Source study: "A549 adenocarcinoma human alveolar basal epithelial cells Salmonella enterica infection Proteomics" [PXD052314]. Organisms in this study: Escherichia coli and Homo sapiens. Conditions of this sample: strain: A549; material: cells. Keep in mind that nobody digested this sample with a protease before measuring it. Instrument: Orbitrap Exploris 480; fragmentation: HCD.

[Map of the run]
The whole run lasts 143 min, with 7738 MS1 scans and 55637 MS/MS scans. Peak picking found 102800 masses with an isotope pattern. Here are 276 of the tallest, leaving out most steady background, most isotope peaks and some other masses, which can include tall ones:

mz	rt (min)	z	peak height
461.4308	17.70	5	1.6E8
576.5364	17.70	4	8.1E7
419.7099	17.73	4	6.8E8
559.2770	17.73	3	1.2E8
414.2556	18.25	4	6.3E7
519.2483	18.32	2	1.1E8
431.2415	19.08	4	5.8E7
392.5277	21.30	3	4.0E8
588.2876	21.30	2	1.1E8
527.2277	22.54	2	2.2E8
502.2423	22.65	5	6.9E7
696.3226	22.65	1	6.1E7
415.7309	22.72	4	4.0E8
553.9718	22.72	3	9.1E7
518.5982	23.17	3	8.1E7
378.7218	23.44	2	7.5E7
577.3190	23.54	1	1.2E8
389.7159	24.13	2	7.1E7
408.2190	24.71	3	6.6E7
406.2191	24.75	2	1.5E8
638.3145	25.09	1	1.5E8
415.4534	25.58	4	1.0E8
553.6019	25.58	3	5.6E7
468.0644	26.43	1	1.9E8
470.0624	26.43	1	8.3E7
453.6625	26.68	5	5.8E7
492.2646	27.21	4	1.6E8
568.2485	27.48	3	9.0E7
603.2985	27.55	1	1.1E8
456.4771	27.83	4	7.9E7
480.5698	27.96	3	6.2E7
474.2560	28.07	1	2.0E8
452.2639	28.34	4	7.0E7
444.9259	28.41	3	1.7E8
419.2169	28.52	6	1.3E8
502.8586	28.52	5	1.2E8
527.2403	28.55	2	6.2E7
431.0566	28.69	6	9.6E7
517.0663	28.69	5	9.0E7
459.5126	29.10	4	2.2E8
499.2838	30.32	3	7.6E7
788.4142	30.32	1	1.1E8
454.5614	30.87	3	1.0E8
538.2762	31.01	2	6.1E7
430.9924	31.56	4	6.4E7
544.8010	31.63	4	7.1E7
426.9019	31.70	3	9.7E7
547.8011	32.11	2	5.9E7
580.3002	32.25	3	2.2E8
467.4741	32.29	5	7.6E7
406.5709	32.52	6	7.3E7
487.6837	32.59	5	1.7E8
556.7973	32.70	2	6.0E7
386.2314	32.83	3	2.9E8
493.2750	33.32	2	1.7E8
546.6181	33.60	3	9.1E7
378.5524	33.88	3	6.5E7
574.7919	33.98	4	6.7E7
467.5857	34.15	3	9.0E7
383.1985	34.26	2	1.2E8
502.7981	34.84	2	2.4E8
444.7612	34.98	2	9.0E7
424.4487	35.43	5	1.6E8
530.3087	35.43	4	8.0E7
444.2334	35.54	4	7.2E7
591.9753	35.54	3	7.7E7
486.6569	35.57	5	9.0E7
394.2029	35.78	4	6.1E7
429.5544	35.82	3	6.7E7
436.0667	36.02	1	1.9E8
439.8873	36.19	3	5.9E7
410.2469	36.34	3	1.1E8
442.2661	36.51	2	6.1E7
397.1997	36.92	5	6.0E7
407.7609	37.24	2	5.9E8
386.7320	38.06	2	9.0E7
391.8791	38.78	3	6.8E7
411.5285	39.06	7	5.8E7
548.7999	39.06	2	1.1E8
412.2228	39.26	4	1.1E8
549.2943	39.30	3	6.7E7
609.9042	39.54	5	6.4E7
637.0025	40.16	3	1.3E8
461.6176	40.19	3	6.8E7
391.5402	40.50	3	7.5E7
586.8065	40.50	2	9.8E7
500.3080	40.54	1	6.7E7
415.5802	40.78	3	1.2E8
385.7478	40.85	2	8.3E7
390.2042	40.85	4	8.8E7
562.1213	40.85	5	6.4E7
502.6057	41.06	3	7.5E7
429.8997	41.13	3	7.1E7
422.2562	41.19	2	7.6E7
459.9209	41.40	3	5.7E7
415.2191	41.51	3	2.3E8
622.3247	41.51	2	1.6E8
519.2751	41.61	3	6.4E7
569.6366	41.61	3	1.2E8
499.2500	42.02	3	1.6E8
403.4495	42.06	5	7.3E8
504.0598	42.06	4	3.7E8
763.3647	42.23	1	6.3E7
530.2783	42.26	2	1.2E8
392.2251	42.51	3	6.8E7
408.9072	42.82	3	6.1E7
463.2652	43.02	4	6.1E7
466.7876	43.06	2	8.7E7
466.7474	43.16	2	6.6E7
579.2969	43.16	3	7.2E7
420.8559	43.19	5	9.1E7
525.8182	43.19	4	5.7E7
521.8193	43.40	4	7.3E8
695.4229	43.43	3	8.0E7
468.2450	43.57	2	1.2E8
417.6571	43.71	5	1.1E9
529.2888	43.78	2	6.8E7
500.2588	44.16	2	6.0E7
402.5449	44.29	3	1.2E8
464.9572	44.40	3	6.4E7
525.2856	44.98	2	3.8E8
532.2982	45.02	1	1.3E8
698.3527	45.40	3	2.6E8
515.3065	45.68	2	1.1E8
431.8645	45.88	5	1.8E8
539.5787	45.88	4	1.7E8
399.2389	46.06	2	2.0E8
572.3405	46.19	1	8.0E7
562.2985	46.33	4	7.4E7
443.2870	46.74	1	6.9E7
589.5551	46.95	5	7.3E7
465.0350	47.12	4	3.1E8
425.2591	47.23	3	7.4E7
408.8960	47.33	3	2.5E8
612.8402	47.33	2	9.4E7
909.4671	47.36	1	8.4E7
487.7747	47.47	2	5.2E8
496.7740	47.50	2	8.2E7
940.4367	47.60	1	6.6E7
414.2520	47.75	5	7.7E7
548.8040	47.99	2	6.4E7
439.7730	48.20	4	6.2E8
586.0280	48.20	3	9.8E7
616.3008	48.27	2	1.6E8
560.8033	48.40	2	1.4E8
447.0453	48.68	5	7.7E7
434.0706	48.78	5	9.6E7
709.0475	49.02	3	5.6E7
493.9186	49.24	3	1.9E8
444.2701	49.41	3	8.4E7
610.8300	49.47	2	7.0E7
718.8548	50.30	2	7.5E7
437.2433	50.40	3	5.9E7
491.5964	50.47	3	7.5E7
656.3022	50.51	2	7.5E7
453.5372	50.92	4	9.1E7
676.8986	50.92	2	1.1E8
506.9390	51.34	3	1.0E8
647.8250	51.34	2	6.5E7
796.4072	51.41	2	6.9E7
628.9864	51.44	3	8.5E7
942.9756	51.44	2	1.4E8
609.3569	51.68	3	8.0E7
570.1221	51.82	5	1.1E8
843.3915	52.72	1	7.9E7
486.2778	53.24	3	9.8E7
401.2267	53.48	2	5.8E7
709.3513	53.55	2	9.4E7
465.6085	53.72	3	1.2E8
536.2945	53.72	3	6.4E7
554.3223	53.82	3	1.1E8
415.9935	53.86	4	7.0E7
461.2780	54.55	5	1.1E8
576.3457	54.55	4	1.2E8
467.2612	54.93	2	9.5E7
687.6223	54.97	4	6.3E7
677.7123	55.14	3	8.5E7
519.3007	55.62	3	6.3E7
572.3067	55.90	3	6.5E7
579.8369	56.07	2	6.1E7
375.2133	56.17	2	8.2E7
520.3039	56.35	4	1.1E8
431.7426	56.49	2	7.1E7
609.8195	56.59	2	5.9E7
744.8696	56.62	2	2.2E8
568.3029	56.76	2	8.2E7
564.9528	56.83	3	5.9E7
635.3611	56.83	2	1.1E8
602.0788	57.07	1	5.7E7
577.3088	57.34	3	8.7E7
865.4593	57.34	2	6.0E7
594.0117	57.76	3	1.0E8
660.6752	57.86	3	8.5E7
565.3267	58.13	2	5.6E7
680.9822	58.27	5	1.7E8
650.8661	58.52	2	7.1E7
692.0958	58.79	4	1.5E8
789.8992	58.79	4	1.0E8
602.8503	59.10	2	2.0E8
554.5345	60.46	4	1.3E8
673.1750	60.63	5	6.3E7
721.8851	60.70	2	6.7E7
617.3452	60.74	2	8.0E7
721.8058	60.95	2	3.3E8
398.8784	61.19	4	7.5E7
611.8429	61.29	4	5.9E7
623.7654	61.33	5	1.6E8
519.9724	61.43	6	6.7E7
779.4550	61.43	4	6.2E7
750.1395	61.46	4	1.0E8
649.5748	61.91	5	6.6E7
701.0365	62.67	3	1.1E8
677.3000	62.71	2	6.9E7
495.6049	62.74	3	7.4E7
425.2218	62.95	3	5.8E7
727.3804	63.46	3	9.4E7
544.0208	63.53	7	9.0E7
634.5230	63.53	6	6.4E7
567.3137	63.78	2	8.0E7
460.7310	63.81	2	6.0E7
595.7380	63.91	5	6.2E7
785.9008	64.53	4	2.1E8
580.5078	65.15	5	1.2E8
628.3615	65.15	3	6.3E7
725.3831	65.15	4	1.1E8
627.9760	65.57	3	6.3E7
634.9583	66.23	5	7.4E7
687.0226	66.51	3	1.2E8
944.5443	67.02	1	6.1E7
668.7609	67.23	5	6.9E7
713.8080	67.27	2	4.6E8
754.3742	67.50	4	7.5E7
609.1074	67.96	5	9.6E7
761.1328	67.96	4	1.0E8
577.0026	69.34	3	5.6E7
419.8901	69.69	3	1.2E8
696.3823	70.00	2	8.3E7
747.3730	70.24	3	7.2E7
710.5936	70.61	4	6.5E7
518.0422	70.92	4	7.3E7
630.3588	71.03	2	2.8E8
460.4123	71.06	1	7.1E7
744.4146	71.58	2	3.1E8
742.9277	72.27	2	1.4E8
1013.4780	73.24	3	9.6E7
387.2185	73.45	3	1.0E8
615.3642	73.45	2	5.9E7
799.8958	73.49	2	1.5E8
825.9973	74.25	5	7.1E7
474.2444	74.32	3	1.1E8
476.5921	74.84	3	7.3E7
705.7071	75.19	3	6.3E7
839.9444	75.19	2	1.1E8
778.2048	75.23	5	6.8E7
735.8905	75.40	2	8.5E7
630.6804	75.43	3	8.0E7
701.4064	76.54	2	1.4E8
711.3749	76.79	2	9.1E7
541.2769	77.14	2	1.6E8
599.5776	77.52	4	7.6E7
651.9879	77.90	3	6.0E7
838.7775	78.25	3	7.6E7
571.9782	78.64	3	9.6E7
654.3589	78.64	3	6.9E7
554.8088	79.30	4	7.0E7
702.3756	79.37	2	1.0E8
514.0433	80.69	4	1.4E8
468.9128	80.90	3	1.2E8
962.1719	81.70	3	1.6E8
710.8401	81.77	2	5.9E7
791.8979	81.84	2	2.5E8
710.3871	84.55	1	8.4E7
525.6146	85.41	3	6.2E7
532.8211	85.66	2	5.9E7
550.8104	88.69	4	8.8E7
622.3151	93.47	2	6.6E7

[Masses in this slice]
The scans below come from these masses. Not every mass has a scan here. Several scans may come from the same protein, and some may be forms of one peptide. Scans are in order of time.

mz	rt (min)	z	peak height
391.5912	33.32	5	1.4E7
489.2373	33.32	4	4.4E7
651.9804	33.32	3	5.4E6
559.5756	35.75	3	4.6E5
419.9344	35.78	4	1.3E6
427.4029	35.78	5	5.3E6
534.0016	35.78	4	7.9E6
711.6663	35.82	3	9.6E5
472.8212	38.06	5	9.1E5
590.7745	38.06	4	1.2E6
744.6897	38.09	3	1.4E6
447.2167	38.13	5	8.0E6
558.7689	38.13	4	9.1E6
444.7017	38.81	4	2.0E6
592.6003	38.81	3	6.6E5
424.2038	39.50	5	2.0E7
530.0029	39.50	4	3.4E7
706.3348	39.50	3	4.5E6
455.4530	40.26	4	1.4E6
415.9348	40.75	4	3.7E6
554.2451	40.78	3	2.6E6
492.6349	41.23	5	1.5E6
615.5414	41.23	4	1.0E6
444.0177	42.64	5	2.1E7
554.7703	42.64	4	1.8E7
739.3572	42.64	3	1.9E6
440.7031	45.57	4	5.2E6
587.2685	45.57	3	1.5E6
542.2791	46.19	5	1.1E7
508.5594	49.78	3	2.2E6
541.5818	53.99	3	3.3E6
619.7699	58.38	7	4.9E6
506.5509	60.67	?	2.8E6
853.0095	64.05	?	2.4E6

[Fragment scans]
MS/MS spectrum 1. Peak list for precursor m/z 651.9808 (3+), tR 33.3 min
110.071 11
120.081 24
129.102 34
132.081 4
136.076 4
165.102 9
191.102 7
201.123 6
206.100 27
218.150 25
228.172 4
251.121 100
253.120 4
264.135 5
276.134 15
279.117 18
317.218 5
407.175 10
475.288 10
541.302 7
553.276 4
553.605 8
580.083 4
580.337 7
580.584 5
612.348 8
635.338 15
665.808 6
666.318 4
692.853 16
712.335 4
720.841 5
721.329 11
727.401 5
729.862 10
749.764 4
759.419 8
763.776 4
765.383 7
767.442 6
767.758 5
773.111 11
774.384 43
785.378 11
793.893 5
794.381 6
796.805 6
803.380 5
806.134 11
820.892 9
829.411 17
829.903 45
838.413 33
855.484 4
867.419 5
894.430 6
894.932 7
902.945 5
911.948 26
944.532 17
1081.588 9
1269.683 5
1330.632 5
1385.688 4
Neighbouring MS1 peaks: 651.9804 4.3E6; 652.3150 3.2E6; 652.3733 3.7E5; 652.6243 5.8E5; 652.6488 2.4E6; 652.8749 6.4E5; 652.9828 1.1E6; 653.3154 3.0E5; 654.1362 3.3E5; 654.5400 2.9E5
Peak identities: a2 (251.121); y15-NH3^2+ (829.903); y14^2+ (774.384); y15^2+ (838.413); y16^2+ (911.948); y2 (218.150); immonium F (120.081); b2 (279.117); y15-H2O^2+ (829.411); y9 (944.532); y13^2+ (692.853); y12^2+ (635.338); internal FQ (276.134); immonium H (110.071); b3 (407.175); y5 (475.288); y10 (1081.588); y6 (612.348); y7 (759.419); y14-H2O^2+ (765.383); y10^2+ (541.302); y2-NH3 (201.123); y16-H2O^2+ (902.945); y3 (317.218); internal VK (228.172); immonium Y (136.076)
Call: MFQYDSTHGKFHGTVKA
ID confidence: confident, 99%

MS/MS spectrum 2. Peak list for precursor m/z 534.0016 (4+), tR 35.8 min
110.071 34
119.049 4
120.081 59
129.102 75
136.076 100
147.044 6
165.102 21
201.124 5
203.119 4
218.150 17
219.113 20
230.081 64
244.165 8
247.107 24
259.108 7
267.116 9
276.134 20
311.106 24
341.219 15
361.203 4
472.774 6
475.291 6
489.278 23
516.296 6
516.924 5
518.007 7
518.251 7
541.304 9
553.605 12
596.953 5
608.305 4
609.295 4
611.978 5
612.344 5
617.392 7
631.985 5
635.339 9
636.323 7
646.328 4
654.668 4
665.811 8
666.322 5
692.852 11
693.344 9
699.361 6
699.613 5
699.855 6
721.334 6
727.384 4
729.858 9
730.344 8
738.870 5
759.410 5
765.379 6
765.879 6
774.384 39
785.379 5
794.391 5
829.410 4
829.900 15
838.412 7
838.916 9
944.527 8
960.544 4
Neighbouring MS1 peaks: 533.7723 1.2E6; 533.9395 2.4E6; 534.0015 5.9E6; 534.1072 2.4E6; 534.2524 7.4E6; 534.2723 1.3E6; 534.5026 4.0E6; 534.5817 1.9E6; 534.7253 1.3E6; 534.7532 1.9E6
Compared with scan 1, this peptide measures about 179.06 Da heavier. The peaks in common include that scan's y6, y7, y9, y10^2+, y12^2+, y13^2+, y14^2+ and y15^2+.
Peak identities: immonium Y (136.076); immonium F (120.081); y14^2+ (774.384); immonium H (110.071); b2-CH4SO (247.107); b2 (311.106); internal FQ (276.134); y2 (218.150); y15-NH3^2+ (829.900); y13^2+ (692.852); y12^2+ (635.339); y15^2+ isotope (838.916); y10^2+ (541.304); y9 (944.527); y15^2+ (838.412); y14-NH3^2+ (765.879); y9^2+ (472.774); y5 (475.291); y14-H2O^2+ (765.379); y7 (759.410); y6 (612.344); y2-NH3 (201.124); y16^3+ (608.305); y15-H2O^2+ (829.410); y10^3+ (361.203)
Call: YM(ox)FQYDSTHGKFHGTVKA
ID confidence: confident, 99%

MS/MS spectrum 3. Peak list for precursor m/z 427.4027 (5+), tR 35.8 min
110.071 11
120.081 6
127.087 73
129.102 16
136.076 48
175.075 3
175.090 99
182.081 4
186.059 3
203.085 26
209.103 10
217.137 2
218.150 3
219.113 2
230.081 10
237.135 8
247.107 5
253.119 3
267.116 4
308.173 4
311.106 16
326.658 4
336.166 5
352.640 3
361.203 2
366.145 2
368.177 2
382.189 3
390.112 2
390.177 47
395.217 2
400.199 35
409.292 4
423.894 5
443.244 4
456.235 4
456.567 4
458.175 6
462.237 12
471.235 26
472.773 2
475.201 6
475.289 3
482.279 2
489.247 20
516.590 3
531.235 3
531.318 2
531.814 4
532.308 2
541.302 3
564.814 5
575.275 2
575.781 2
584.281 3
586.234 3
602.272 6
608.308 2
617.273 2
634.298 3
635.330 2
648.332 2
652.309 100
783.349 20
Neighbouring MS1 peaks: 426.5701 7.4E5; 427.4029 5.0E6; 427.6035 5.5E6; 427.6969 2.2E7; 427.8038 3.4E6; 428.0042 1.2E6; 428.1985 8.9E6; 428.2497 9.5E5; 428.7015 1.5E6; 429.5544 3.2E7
The same neutral mass as scan 2, at another charge and at about the same time. The peaks in common include scan 2's b2, y2, y5, y9^2+, y10^2+, y10^3+ and y16^3+.
Peak identities: immonium Y (136.076); b2 (311.106); y13^3+ (462.237); immonium H (110.071); immonium F (120.081); b3 (458.175); y12^3+ (423.894); b2-CH4SO (247.107); y14^3+ (516.590); y10^2+ (541.302); y5 (475.289); y2 (218.150); b4 (586.234); y10^3+ (361.203); y16^3+ (608.308); y9^2+ (472.773)
Call: YM(ox)FQYDSTHGKFHGTVKA
ID confidence: confident, 99%

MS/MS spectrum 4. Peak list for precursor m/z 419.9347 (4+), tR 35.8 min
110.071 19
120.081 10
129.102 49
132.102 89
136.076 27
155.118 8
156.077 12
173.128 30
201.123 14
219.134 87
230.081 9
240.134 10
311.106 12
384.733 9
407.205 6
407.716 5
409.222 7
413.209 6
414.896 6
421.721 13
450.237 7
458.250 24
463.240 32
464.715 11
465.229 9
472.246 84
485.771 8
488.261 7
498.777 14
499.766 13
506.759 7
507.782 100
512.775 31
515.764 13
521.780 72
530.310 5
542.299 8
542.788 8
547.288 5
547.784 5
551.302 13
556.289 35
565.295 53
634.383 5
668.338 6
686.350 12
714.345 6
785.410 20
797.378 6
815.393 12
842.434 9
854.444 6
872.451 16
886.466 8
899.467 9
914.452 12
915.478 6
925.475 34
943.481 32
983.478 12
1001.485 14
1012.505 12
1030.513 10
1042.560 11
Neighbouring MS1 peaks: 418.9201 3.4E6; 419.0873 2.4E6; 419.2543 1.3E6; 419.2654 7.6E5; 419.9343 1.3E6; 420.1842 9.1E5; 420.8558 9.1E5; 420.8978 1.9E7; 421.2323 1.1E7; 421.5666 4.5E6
Against scan 2, this peptide measures about 456.27 Da lighter. Recurring here: scan 2's b2. Moved by the same mass, divided by the ion's charge: that scan's y6 to 156.077 (y1 here), y9 to 488.261 (y4 here), y12^2+ to 407.205 (y7^2+ here), y13^2+ to 464.715 (y8^2+ here).
Peak identities: immonium Y (136.076); immonium H (110.071); b2 (311.106); y1 (156.077); y8^2+ (464.715); immonium F (120.081); y4 (488.261); y7^2+ (407.205)
Call: YM(ox)FQYDSTHGKFH
ID confidence: probable, 90%

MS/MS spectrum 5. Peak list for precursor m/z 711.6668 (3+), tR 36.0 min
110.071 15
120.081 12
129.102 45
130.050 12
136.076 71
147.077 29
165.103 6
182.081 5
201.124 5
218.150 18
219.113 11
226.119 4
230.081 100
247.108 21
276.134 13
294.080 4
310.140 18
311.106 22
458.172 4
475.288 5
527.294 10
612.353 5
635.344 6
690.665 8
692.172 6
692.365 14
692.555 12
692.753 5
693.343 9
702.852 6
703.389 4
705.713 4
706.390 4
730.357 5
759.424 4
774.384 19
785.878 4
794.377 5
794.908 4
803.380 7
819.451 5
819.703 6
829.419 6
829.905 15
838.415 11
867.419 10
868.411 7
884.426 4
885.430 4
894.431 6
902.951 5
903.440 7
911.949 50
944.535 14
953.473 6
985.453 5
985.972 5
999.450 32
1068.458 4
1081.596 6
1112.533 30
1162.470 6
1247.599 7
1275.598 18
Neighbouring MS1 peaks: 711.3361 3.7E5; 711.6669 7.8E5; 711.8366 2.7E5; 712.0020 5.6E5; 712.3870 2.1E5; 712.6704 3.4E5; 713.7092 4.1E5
Same neutral mass as scan 2, at another charge and at about the same time. Recurring here: that scan's y2, y5, y6, y7, y9, y12^2+, y14^2+ and y15^2+.
Peak identities: immonium Y (136.076); y16^2+ (911.949); b2 (311.106); b2-CH4SO (247.108); y14^2+ (774.384); y2 (218.150); immonium H (110.071); y15-NH3^2+ (829.905); y9 (944.535); immonium F (120.081); y15^2+ (838.415); y16-NH3^2+ (903.440); y12^2+ (635.344); y10 (1081.596); y17-CH4SO^2+ (953.473); y15-H2O^2+ (829.419); y6 (612.353); y5 (475.288); y17^2+ (985.453); y16-H2O^2+ (902.951); y2-NH3 (201.124); y7 (759.424); b3 (458.172)
Call: YM(ox)FQYDSTHGKFHGTVKA
ID confidence: confident, 99%

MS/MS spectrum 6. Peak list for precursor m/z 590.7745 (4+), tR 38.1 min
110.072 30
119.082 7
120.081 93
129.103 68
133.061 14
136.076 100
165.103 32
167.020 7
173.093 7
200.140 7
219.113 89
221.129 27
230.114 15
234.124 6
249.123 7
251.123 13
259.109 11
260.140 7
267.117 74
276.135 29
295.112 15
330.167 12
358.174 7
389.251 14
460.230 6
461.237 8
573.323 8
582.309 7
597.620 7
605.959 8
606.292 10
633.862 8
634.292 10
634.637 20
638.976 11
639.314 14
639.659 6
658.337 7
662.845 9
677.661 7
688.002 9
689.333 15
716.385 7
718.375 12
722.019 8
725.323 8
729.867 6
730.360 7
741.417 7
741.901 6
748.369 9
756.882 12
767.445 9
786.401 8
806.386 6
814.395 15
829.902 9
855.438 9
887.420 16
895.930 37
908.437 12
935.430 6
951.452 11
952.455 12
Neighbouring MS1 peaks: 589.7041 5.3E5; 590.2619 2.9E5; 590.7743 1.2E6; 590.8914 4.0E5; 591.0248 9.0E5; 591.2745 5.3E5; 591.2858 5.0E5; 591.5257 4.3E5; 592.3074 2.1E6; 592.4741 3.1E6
Peak identities: immonium Y (136.076); immonium F (120.081); a2 (267.117); y16^2+ (895.930); immonium H (110.072); internal FQ (276.135); y16-NH3^2+ (887.420); y18^3+ (689.333); y15^2+ (814.395); b2 (295.112); y1 (133.061); y14^2+ (756.882); y7 (718.375); y17-NH3^2+ (951.452); y14-NH3^2+ (748.369); y8 (855.438); y12^2+ (662.845); y4 (461.237); y16^3+ (597.620); internal KA (200.140)
Call: YMFQYDSTHGKFHGTVKAEN
ID confidence: probable, 90%

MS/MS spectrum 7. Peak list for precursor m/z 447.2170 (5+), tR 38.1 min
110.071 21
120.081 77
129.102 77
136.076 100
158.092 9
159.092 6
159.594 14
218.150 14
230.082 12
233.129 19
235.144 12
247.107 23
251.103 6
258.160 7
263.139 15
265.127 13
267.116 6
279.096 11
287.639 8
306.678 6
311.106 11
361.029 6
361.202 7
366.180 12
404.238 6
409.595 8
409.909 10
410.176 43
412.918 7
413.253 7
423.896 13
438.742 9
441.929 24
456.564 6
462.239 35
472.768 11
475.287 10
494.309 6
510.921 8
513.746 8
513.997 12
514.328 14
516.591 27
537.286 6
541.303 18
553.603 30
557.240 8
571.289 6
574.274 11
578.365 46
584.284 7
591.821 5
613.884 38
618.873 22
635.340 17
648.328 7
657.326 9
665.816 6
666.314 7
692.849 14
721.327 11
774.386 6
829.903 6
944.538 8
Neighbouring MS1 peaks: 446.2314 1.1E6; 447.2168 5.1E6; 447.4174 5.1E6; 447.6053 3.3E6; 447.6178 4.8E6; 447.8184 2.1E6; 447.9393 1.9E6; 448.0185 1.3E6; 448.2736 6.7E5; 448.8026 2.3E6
Against scan 5, the neutral mass is about 99.07 Da heavier. Shared peaks include that scan's y2, y5, y9, y12^2+ and y14^2+. Shifted by that mass: scan 5's b2 to 410.176 (b3 here), b3 to 557.240 (b4 here).
Peak identities: immonium Y (136.076); immonium F (120.081); b3 (410.176); y13^3+ (462.239); y14^3+ (516.591); immonium H (110.071); y10^2+ (541.303); y12^2+ (635.340); b2 (263.139); y13^2+ (692.849); y2 (218.150); y12^3+ (423.896); a2 (235.144); internal YM(ox) (311.106); y9^2+ (472.768); internal YD (279.096); y5 (475.287); b4 (557.240); y9 (944.538); y10^3+ (361.202); y14^2+ (774.386); y15-NH3^2+ (829.903); internal YD-CO (251.103); y6^2+ (306.678); y11^2+ (591.821)
Call: VYM(ox)FQYDSTHGKFHGTVKA
ID confidence: confident, 99%

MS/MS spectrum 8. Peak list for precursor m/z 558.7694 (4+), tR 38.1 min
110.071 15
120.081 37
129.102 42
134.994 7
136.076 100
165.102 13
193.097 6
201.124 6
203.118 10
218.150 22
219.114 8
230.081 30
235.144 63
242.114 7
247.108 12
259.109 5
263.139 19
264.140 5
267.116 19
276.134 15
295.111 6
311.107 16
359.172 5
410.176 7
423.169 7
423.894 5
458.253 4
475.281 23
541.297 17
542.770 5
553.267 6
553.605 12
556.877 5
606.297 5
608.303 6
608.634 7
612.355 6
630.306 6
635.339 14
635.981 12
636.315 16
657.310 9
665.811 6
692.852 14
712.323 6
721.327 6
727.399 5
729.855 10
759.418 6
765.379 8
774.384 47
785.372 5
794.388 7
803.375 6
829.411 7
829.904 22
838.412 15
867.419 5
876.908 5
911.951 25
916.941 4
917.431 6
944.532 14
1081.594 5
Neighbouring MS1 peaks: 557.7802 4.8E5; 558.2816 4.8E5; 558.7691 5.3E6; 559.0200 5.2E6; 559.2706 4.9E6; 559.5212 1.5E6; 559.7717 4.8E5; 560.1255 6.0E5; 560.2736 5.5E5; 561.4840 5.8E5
Same neutral mass as scan 7, in a different charge state and at about the same time. Shared peaks include that scan's y2, y5, y9, y10^2+, y12^2+, y12^3+, y13^2+ and y14^2+.
Peak identities: immonium Y (136.076); a2 (235.144); y14^2+ (774.384); immonium F (120.081); y16^2+ (911.951); y5 (475.281); y2 (218.150); y15-NH3^2+ (829.904); b2 (263.139); internal M(ox)F-CO (267.116); y10^2+ (541.297); internal YM(ox) (311.107); internal FQ (276.134); immonium H (110.071); y15^2+ (838.412); y13^2+ (692.852); y12^2+ (635.339); y9 (944.532); y17^3+ (657.310); y14-H2O^2+ (765.379); b3 (410.176); y16^3+ isotope (608.634); y15-H2O^2+ (829.411); internal M(ox)FQ (423.169); y7 (759.418); y6 (612.355); internal M(ox)F (295.111); y2-NH3 (201.124); y16^3+ (608.303); y12^3+ (423.894); p-CH4SO^4+ (542.770); y10 (1081.594); y5-NH3 (458.253)
Call: VYM(ox)FQYDSTHGKFHGTVKA
ID confidence: confident, 99%

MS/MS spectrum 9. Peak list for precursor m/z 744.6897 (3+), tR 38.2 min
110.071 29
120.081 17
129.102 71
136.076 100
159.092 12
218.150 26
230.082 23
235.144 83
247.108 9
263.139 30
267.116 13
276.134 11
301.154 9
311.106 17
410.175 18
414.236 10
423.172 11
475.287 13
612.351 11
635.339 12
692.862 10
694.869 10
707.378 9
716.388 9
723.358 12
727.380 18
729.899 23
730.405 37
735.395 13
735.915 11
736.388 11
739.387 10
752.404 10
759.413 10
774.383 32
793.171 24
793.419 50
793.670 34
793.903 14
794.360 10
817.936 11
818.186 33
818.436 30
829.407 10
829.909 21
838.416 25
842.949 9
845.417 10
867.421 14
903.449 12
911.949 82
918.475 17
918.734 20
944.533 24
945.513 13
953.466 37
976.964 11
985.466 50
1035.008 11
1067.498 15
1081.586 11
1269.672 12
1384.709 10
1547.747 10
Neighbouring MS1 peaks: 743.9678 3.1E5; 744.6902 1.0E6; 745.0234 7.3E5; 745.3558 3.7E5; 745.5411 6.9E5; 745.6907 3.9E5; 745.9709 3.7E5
Same neutral mass as scan 8, in a different charge state and at about the same time. The peaks in common include that scan's y6, y7, y9, y10, y12^2+, y14^2+, y15^2+ and y16^2+.
Peak identities: immonium Y (136.076); a2 (235.144); y16^2+ (911.949); y17^2+ (985.466); y17-CH4SO^2+ (953.466); y14^2+ (774.383); b2 (263.139); immonium H (110.071); y2 (218.150); y15^2+ (838.416); y9 (944.533); y15-NH3^2+ (829.909); b3 (410.175); internal YM(ox) (311.106); immonium F (120.081); y5 (475.287); y12^2+ (635.339); p-CH4SO^3+ (723.358); y12 (1269.672); y17-NH3^2+ (976.964); internal M(ox)FQ (423.172); internal FQ (276.134); y10 (1081.586); y6 (612.351); y13 (1384.709); y14 (1547.747); y7 (759.413); y15-H2O^2+ (829.407)
Call: VYM(ox)FQYDSTHGKFHGTVKA
ID confidence: confident, 99%

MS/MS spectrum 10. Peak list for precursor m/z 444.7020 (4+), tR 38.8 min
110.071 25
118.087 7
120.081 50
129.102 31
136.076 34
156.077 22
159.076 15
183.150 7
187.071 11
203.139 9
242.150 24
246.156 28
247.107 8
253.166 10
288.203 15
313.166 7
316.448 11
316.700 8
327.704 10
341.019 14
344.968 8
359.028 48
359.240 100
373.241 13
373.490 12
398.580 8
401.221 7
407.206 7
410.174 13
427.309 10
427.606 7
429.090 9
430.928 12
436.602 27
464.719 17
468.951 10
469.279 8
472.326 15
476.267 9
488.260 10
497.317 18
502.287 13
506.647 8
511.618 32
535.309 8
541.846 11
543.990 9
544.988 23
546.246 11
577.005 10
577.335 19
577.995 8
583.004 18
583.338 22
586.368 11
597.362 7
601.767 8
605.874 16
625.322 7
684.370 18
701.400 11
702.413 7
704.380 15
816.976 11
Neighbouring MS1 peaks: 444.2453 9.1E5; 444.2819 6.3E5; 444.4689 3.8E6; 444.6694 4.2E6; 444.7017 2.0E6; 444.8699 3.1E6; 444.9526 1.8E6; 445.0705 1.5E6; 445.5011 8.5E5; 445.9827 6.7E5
Relative to scan 4, this peptide measures about 99.07 Da heavier. Recurring here: that scan's y1, y4, y7^2+ and y8^2+. Shifted by that mass: scan 4's b2 to 410.174 (b3 here).
Peak identities: immonium F (120.081); immonium Y (136.076); immonium H (110.071); y1 (156.077); y8^2+ (464.719); b3 (410.174); y9^2+ (546.246); y4 (488.260); y10-NH3^2+ (601.767); y5 (625.322); y7^2+ (407.206); y5^2+ (313.166)
Call: VYM(ox)FQYDSTHGKFH
ID confidence: confident, 99%

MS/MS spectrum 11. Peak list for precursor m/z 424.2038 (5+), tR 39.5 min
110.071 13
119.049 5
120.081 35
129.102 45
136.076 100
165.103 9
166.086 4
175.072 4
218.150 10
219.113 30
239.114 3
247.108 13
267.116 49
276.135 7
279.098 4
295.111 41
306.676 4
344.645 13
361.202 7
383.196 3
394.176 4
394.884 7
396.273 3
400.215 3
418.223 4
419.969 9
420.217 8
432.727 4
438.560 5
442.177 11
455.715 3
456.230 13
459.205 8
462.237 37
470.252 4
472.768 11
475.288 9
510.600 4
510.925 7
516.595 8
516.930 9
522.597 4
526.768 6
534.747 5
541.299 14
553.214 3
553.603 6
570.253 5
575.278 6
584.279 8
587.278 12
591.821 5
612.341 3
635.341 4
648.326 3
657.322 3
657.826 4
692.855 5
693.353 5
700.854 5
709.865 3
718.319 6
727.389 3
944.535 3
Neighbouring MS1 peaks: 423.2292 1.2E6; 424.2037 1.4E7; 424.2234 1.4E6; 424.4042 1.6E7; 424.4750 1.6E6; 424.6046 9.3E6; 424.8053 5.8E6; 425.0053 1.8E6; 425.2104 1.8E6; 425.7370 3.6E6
Compared with scan 3, this peptide measures about 15.99 Da lighter. The peaks in common include that scan's y2, y5, y9^2+, y10^2+, y10^3+, y13^3+ and y14^3+. Shifted by that mass: that scan's b2 to 295.111, b3 to 442.177.
Peak identities: immonium Y (136.076); a2 (267.116); b2 (295.111); y13^3+ (462.237); immonium F (120.081); y10^2+ (541.299); immonium H (110.071); b3 (442.177); y9^2+ (472.768); y2 (218.150); y14^3+ isotope (516.930); y5 (475.288); y14^3+ (516.595); internal FQ (276.135); y10^3+ (361.202); y11^3+ (394.884); y13^2+ isotope (693.353); y13^2+ (692.855); y11^2+ (591.821); internal YD (279.098); y6^2+ (306.676); y12^2+ (635.341); internal HGKF (470.252); y6 (612.341); y9 (944.535); b4-NH3 (553.214); internal TH (239.114)
Call: YMFQYDSTHGKFHGTVKA
ID confidence: confident, 99%

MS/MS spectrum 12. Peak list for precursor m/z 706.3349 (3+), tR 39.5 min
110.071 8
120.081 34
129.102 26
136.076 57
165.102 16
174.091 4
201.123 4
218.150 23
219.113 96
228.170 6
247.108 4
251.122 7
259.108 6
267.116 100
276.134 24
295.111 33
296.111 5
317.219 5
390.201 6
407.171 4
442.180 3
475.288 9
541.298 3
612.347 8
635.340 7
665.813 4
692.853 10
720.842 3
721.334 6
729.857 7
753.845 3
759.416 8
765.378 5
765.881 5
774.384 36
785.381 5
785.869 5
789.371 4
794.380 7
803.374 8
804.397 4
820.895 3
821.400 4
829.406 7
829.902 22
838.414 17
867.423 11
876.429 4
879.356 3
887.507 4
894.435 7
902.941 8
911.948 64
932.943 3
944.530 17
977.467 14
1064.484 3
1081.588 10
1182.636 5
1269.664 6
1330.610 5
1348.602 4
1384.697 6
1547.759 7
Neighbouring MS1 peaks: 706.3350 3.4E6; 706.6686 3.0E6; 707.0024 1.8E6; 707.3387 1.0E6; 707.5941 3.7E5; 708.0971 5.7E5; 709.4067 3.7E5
The same neutral mass as scan 11, in a different charge state and at about the same time. Recurring here: scan 11's b3, y2, y5, y6, y9, y10^2+, y12^2+ and y13^2+.
Peak identities: a2 (267.116); y16^2+ (911.948); immonium Y (136.076); y14^2+ (774.384); immonium F (120.081); b2 (295.111); internal FQ (276.134); y2 (218.150); y15-NH3^2+ (829.902); y15^2+ (838.414); y9 (944.530); y17^2+ (977.467); y13^2+ (692.853); y10 (1081.588); y5 (475.288); immonium H (110.071); y7 (759.416); y6 (612.347); y16-H2O^2+ (902.941); y15-H2O^2+ (829.406); y12^2+ (635.340); y14 (1547.759); y12 (1269.664); y13 (1384.697); internal VK (228.170); y14-H2O^2+ isotope (765.881); y3 (317.219); y14-H2O^2+ (765.378); y11 (1182.636); y2-NH3 (201.123); y8 (887.507); y10^2+ (541.298); b3 (442.180)
Call: YMFQYDSTHGKFHGTVKA
ID confidence: confident, 99%

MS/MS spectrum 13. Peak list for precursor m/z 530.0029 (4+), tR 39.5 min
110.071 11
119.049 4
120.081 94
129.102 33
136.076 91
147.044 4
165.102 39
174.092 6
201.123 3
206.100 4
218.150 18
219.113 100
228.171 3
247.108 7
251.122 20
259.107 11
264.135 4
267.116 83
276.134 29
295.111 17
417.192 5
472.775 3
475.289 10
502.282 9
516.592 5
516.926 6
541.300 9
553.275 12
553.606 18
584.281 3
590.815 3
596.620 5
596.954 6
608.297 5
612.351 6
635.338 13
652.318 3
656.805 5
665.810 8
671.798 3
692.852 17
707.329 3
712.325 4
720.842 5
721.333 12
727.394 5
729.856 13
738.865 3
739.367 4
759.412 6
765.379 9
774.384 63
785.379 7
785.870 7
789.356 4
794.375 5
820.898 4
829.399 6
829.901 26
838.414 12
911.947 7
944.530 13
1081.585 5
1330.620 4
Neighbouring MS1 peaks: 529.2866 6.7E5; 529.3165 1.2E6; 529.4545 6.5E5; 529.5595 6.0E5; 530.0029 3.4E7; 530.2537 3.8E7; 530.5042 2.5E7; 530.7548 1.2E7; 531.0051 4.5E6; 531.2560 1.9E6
Same neutral mass as scan 11, at another charge and at about the same time. Shared peaks include that scan's y5, y6, y9, y9^2+, y10^2+, y12^2+, y13^2+ and y14^3+.
Peak identities: immonium F (120.081); immonium Y (136.076); a2 (267.116); y14^2+ (774.384); internal FQ (276.134); y15-NH3^2+ (829.901); y2 (218.150); y13^2+ (692.852); b2 (295.111); y12^2+ (635.338); y9 (944.530); y15^2+ (838.414); immonium H (110.071); y5 (475.289); y14-H2O^2+ (765.379); y10^2+ (541.300); y16^2+ (911.947); y6 (612.351); y14^3+ isotope (516.926); y7 (759.412); y14^3+ (516.592); y16^3+ (608.297); y10 (1081.585); y2-NH3 (201.123); y9^2+ (472.775); internal VK (228.171)
Call: YMFQYDSTHGKFHGTVKA
ID confidence: confident, 99%

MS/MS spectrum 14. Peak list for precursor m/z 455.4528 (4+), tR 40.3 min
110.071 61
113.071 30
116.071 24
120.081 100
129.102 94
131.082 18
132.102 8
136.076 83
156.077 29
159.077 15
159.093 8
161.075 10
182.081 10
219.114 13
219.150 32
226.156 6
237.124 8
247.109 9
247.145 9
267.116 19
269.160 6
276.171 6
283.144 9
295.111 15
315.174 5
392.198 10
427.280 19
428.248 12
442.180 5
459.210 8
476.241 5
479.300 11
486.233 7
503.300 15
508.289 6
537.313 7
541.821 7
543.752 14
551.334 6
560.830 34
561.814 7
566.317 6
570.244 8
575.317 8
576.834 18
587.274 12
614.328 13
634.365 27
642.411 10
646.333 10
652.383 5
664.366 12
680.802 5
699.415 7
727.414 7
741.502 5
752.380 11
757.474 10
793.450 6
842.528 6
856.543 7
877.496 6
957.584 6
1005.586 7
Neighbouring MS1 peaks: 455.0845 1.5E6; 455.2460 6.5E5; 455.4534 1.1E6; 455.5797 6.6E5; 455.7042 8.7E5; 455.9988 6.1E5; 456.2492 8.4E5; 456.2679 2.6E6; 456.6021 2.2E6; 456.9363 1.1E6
Compared with scan 13, this peptide measures about 298.20 Da lighter. Recurring here: scan 13's b2. Moved by the same mass, divided by the ion's charge: scan 13's y9 to 646.333 (y6 here), y10^2+ to 392.198 (y7^2+ here), y12^2+ to 486.233 (y9^2+ here), y13^2+ to 543.752 (y10^2+ here).
Peak identities: immonium F (120.081); immonium Y (136.076); immonium H (110.071); a2 (267.116); b2 (295.111); y2-H2O (159.077); y10^2+ (543.752); y6 (646.333); y7^2+ (392.198); b4 (570.244); y9^2+ (486.233); b3 (442.180); y12-NH3^2+ (680.802)
Call: YMFQYDSTHGKFHGT
ID confidence: confident, 99%

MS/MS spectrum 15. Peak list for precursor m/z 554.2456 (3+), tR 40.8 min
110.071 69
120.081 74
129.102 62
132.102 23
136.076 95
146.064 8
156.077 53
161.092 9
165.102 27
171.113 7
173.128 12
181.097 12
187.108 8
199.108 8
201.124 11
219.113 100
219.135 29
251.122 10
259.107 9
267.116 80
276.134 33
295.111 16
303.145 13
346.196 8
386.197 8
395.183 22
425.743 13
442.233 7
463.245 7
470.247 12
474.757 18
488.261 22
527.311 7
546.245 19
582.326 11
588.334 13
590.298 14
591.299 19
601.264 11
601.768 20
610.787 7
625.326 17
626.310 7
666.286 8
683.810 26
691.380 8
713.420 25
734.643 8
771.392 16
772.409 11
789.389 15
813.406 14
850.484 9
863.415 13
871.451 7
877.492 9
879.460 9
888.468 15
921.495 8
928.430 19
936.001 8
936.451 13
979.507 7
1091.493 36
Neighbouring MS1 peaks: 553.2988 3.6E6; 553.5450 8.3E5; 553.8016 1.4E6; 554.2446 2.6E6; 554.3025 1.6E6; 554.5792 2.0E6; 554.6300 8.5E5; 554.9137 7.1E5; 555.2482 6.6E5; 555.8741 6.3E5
Relative to scan 4, the neutral mass is about 15.99 Da lighter. The peaks in common include scan 4's y1 and y4. Shifted by that mass: scan 4's b2 to 295.111.
Peak identities: immonium Y (136.076); a2 (267.116); immonium F (120.081); immonium H (110.071); y1 (156.077); y9 (1091.493); internal FQ (276.134); y11^2+ (683.810); y4 (488.261); y10-NH3^2+ (601.768); y8 (928.430); y9^2+ (546.245); y5 (625.326); b2 (295.111); y7 (813.406); y2 (303.145); y4-H2O (470.247); y10-H2O^2+ (601.264)
Call: YMFQYDSTHGKFH
ID confidence: confident, 99%

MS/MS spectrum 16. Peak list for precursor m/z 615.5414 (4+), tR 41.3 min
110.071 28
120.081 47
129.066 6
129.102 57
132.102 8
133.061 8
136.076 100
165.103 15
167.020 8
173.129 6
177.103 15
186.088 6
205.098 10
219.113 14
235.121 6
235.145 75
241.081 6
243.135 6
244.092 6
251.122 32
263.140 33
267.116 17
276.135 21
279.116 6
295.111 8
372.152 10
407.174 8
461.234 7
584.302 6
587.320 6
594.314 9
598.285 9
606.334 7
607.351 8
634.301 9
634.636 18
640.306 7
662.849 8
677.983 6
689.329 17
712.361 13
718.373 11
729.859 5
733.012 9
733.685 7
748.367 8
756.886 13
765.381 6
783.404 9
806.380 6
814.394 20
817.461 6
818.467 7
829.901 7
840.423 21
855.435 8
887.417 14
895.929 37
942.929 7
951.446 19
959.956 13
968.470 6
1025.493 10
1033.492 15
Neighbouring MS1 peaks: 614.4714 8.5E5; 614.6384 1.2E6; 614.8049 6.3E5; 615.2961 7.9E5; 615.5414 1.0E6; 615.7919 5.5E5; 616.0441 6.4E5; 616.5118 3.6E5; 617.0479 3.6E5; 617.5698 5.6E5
Compared with scan 6, the neutral mass is about 99.07 Da heavier. The peaks in common include scan 6's y4, y7, y8, y12^2+, y14^2+, y15^2+, y16^2+ and y18^3+.
Peak identities: immonium Y (136.076); a2 (235.145); immonium F (120.081); y16^2+ (895.929); b2 (263.140); internal MF-CO (251.122); immonium H (110.071); internal FQ (276.135); y15^2+ (814.394); y17-NH3^2+ (951.446); internal YM-CO (267.116); y18^3+ (689.329); y18^2+ (1033.492); y16-NH3^2+ (887.417); y14^2+ (756.886); y17^2+ (959.956); y7 (718.373); y19^3+ (733.012); y11^2+ (594.314); internal YM (295.111); y8 (855.435); y1 (133.061); internal MFQ (407.174); y14-NH3^2+ (748.367); y12^2+ (662.849); y17^3+ (640.306); y4 (461.234); internal MF (279.116); y2-H2O (244.092)
Call: VYMFQYDSTHGKFHGTVKAEN
ID confidence: confident, 99%

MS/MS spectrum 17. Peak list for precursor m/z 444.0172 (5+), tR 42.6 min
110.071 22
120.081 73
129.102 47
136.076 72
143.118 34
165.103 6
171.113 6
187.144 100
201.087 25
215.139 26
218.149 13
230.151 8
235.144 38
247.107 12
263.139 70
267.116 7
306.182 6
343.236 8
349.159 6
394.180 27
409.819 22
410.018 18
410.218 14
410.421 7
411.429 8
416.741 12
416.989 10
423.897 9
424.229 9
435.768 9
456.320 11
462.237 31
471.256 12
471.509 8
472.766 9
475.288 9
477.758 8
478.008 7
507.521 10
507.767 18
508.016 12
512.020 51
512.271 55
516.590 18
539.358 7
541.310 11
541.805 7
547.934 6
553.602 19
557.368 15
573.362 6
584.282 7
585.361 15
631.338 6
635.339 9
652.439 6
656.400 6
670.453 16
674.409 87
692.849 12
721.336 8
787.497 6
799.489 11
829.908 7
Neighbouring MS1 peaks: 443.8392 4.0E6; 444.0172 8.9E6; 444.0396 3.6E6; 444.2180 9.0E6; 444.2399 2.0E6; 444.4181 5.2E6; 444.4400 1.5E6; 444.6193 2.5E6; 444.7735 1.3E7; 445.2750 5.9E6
Against scan 9, this peptide measures about 16.00 Da lighter. The peaks in common include scan 9's b2, y2, y5 and y12^2+. Moved by the same mass: that scan's b3 to 394.180.
Peak identities: immonium F (120.081); immonium Y (136.076); b2 (263.139); a2 (235.144); y13^3+ (462.237); b3 (394.180); immonium H (110.071); y14^3+ (516.590); y2 (218.149); y13^2+ (692.849); y9^2+ (472.766); y5 (475.288); y12^2+ (635.339); y12^3+ (423.897); internal THGK (424.229); y15-NH3^2+ (829.908)
Call: VYMFQYDSTHGKFHGTVKA
ID confidence: probable, 90%

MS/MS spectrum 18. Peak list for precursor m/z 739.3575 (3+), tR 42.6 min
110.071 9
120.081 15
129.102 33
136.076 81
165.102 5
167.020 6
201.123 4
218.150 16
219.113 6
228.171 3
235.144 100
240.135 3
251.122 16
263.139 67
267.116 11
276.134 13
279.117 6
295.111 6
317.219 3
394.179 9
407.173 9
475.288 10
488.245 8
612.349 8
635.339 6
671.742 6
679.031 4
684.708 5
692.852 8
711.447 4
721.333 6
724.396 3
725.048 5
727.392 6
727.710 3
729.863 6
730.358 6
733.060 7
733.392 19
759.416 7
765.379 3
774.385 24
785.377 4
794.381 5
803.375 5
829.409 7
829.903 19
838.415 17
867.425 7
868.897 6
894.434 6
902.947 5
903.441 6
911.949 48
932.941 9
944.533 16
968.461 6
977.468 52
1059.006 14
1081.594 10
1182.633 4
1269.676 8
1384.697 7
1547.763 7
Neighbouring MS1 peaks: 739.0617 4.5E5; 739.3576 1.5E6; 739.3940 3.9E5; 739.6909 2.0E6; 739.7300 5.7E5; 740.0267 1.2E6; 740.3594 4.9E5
Same neutral mass as scan 17, at another charge and at about the same time. The peaks in common include that scan's b2, b3, y2, y5, y12^2+ and y13^2+.
Peak identities: a2 (235.144); immonium Y (136.076); b2 (263.139); y17^2+ (977.468); y16^2+ (911.949); y14^2+ (774.385); y15-NH3^2+ (829.903); y15^2+ (838.415); y9 (944.533); y2 (218.150); internal MF-CO (251.122); immonium F (120.081); y18^2+ (1059.006); internal FQ (276.134); internal YM-CO (267.116); y5 (475.288); y10 (1081.594); internal MFQ (407.173); b3 (394.179); immonium H (110.071); y12 (1269.676); y6 (612.349); y13^2+ (692.852); y7 (759.416); y13 (1384.697); y15-H2O^2+ (829.409); y14 (1547.763); y16-NH3^2+ (903.441); y17-H2O^2+ (968.461); internal YM (295.111); y12^2+ (635.339); internal MF (279.117); y16-H2O^2+ (902.947); y11 (1182.633); y2-NH3 (201.123); y3 (317.219); y14-H2O^2+ (765.379); internal VK (228.171)
Call: VYMFQYDSTHGKFHGTVKA
ID confidence: confident, 99%

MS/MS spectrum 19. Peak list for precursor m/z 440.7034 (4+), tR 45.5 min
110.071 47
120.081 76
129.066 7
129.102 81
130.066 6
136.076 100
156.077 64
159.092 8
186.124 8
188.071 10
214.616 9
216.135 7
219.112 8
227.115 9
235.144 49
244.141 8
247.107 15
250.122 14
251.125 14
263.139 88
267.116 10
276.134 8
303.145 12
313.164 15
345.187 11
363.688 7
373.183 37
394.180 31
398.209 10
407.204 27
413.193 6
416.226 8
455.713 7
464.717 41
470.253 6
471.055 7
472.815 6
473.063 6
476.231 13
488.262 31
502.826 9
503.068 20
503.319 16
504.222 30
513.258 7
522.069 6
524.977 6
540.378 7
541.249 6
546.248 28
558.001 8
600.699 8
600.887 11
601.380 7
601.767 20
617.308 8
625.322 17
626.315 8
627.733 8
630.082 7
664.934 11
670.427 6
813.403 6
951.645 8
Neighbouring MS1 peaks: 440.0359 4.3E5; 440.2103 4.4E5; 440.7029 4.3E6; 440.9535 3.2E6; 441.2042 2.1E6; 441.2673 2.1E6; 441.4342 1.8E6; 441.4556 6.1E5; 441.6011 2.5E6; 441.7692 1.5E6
Against scan 10, this peptide measures about 15.99 Da lighter. The peaks in common include scan 10's y1, y4, y5, y5^2+, y7^2+, y8^2+ and y9^2+. Moved by the same mass: that scan's b3 to 394.180.
Peak identities: immonium Y (136.076); b2 (263.139); immonium F (120.081); y1 (156.077); a2 (235.144); immonium H (110.071); y8^2+ (464.717); b3 (394.180); y4 (488.262); y9^2+ (546.248); y7^2+ (407.204); y10-NH3^2+ (601.767); y5 (625.322); y5^2+ (313.164); y2 (303.145); internal GK (186.124); internal FQ (276.134); y8-H2O^2+ (455.713); y6^2+ (363.688); y7 (813.403); y4-H2O (470.253); b4 (541.249)
Call: VYMFQYDSTHGKFH
ID confidence: confident, 99%

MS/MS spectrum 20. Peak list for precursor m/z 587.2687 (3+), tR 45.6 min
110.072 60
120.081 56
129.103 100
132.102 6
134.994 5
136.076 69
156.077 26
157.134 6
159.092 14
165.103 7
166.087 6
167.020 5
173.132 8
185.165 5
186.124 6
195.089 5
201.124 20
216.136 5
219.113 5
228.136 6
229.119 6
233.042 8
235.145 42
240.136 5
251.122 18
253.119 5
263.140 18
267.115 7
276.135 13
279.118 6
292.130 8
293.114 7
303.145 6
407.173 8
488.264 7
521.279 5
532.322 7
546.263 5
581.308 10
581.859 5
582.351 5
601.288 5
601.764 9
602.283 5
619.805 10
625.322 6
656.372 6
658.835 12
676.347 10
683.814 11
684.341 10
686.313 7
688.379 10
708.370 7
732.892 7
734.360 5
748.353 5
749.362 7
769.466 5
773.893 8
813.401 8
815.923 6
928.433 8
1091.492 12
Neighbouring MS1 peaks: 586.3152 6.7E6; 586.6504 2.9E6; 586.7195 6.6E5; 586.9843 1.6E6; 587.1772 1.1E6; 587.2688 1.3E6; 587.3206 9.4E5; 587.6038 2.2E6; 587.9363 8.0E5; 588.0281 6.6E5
Same neutral mass as scan 19, at another charge and at about the same time. Shared peaks include scan 19's b2, y1, y2, y4, y5 and y7.
Peak identities: immonium Y (136.076); immonium H (110.072); immonium F (120.081); a2 (235.145); y1 (156.077); b2 (263.140); internal MF-CO (251.122); internal FQ (276.135); y9 (1091.492); y11^2+ (683.814); y10-NH3^2+ (601.764); y8 (928.433); internal QY (292.130); y7 (813.401); internal MFQ (407.173); y4 (488.264); internal MF (279.118); internal GK (186.124); y5 (625.322); y2 (303.145); internal HG (195.089)
Call: VYMFQYDSTHGKFH
ID confidence: confident, 99%

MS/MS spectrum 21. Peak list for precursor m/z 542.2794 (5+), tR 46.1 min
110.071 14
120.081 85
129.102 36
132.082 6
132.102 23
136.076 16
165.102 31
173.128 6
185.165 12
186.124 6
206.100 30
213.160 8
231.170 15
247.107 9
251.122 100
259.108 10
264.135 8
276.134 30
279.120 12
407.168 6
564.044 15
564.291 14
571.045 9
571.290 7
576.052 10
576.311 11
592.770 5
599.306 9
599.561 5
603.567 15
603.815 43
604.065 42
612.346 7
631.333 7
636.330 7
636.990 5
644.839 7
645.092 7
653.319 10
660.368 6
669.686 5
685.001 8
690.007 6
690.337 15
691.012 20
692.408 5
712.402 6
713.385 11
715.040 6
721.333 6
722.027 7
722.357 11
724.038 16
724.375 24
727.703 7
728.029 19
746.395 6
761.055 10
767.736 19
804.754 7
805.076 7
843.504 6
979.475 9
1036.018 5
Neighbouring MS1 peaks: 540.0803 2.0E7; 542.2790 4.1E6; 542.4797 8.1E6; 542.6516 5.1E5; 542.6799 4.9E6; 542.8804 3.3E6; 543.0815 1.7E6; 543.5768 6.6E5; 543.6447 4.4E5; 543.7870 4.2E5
Peak identities: a2 (251.122); immonium F (120.081); y1 (132.102); y21^3+ (767.736); immonium Y (136.076); y2 (231.170); immonium H (110.071); b2 (279.120); y20^3+ (713.385); y2-H2O (213.160); y17^3+ (612.346); y8 (843.504); b3 (407.168)
Call: MFQYDSTHGKFHGTVKAENGKLVI
ID confidence: likely, 80%

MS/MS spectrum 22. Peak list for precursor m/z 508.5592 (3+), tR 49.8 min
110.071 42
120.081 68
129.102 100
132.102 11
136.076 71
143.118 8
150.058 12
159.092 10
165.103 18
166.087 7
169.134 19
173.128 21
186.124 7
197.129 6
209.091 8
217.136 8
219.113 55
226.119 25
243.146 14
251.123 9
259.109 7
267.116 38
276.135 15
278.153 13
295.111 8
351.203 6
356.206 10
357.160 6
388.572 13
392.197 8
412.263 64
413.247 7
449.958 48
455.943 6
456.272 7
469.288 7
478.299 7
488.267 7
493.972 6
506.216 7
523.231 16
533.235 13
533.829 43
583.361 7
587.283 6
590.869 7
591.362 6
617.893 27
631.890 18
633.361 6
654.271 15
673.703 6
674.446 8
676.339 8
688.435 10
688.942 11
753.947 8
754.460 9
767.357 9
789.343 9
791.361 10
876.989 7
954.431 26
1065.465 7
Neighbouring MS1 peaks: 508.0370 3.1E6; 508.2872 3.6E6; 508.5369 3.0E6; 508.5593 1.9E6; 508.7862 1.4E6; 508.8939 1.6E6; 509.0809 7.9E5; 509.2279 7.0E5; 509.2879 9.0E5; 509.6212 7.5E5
Against scan 15, this peptide measures about 137.06 Da lighter. The peaks in common include scan 15's b2. Moved by the same mass: scan 15's y2 to 166.087 (y1 here), y4 to 351.203 (y3 here), y5 to 488.267 (y4 here), y7 to 676.339 (y6 here), y8 to 791.361 (y7 here).
Peak identities: immonium Y (136.076); immonium F (120.081); immonium H (110.071); a2 (267.116); y8 (954.431); y9-NH3^2+ (533.235); y7 (791.361); b2 (295.111); y6 (676.339); y1 (166.087); y9-NH3 (1065.465); y4 (488.267); y3 (351.203)
Call: YMFQYDSTHGKF
ID confidence: confident, 99%
Probable co-eluting peptide: RQAIAERIKPVLMMNKM (4+), giving y1 (150.058); y2 (278.153); b3 (356.206); y3 (392.197); b4 (469.288); y6 (767.357)

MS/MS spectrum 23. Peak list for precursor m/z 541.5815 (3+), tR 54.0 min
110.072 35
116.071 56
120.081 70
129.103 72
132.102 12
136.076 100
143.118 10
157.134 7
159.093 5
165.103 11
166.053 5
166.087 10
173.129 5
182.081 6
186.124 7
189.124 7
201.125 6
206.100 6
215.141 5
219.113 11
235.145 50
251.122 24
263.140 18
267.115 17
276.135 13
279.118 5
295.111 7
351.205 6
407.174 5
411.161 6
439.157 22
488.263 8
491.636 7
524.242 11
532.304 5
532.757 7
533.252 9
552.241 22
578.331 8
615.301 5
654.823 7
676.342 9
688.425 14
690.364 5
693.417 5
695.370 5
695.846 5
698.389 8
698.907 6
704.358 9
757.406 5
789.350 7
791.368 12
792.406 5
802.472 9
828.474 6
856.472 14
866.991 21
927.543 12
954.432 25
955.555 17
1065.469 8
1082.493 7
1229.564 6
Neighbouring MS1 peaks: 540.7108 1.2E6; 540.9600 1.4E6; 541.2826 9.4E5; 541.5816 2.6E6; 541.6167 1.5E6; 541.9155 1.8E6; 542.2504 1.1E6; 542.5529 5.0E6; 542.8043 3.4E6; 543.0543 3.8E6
Against scan 22, the neutral mass is about 99.07 Da heavier. Recurring here: scan 22's y1, y3, y4, y6, y7 and y8.
Peak identities: immonium Y (136.076); immonium F (120.081); a2 (235.145); immonium H (110.072); y8 (954.432); b2 (263.140); y7 (791.368); y1 (166.087); y6 (676.342); y4 (488.263); y9-NH3 (1065.469); y9 (1082.493); y10 (1229.564); y3 (351.205); internal MFQ (407.174)
Call: VYMFQYDSTHGKF
ID confidence: confident, 99%

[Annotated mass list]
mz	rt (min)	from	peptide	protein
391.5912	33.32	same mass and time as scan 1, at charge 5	MFQYDSTHGKFHGTVKA	GAPDH
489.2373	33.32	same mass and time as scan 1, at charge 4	MFQYDSTHGKFHGTVKA	GAPDH
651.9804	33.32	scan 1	MFQYDSTHGKFHGTVKA	GAPDH
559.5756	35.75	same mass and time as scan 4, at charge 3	YM(ox)FQYDSTHGKFH	GAPDH
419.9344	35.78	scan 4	YM(ox)FQYDSTHGKFH	GAPDH
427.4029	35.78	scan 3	YM(ox)FQYDSTHGKFHGTVKA	GAPDH
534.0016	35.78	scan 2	YM(ox)FQYDSTHGKFHGTVKA	GAPDH
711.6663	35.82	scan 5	YM(ox)FQYDSTHGKFHGTVKA	GAPDH
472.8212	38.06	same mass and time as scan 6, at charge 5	YMFQYDSTHGKFHGTVKAEN	GAPDH
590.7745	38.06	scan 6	YMFQYDSTHGKFHGTVKAEN	GAPDH
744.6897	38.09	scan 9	VYM(ox)FQYDSTHGKFHGTVKA	GAPDH
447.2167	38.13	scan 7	VYM(ox)FQYDSTHGKFHGTVKA	GAPDH
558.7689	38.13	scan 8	VYM(ox)FQYDSTHGKFHGTVKA	GAPDH
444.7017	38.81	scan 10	VYM(ox)FQYDSTHGKFH	GAPDH
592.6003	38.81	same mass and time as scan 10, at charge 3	VYM(ox)FQYDSTHGKFH	GAPDH
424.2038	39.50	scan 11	YMFQYDSTHGKFHGTVKA	GAPDH
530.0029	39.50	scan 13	YMFQYDSTHGKFHGTVKA	GAPDH
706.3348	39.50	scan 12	YMFQYDSTHGKFHGTVKA	GAPDH
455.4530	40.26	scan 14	YMFQYDSTHGKFHGT	GAPDH
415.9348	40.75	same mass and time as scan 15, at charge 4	YMFQYDSTHGKFH	GAPDH
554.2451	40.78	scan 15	YMFQYDSTHGKFH	GAPDH
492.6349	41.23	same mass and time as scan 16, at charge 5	VYMFQYDSTHGKFHGTVKAEN	GAPDH
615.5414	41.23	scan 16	VYMFQYDSTHGKFHGTVKAEN	GAPDH
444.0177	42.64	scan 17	VYMFQYDSTHGKFHGTVKA	GAPDH
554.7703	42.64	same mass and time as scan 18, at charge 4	VYMFQYDSTHGKFHGTVKA	GAPDH
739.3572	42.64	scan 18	VYMFQYDSTHGKFHGTVKA	GAPDH
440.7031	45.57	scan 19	VYMFQYDSTHGKFH	GAPDH
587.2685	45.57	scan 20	VYMFQYDSTHGKFH	GAPDH
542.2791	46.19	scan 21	MFQYDSTHGKFHGTVKAENGKLVI (uncertain)	GAPDH, if the peptide is right
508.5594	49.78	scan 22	YMFQYDSTHGKF	GAPDH
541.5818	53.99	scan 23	VYMFQYDSTHGKF	GAPDH
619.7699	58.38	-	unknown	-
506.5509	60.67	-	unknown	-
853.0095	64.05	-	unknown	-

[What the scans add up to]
- Scans 1, 2, 3, 4, 5, 6, 7, 8, 9, 10, 11, 12, 13, 14, 15, 16, 17, 18, 19, 20, 22 and 23: 10 peptides of Glyceraldehyde-3-phosphate dehydrogenase (GAPDH, P04406). These scans cover residues 44-64 of its 335 residues. Scan 21 may belong here too.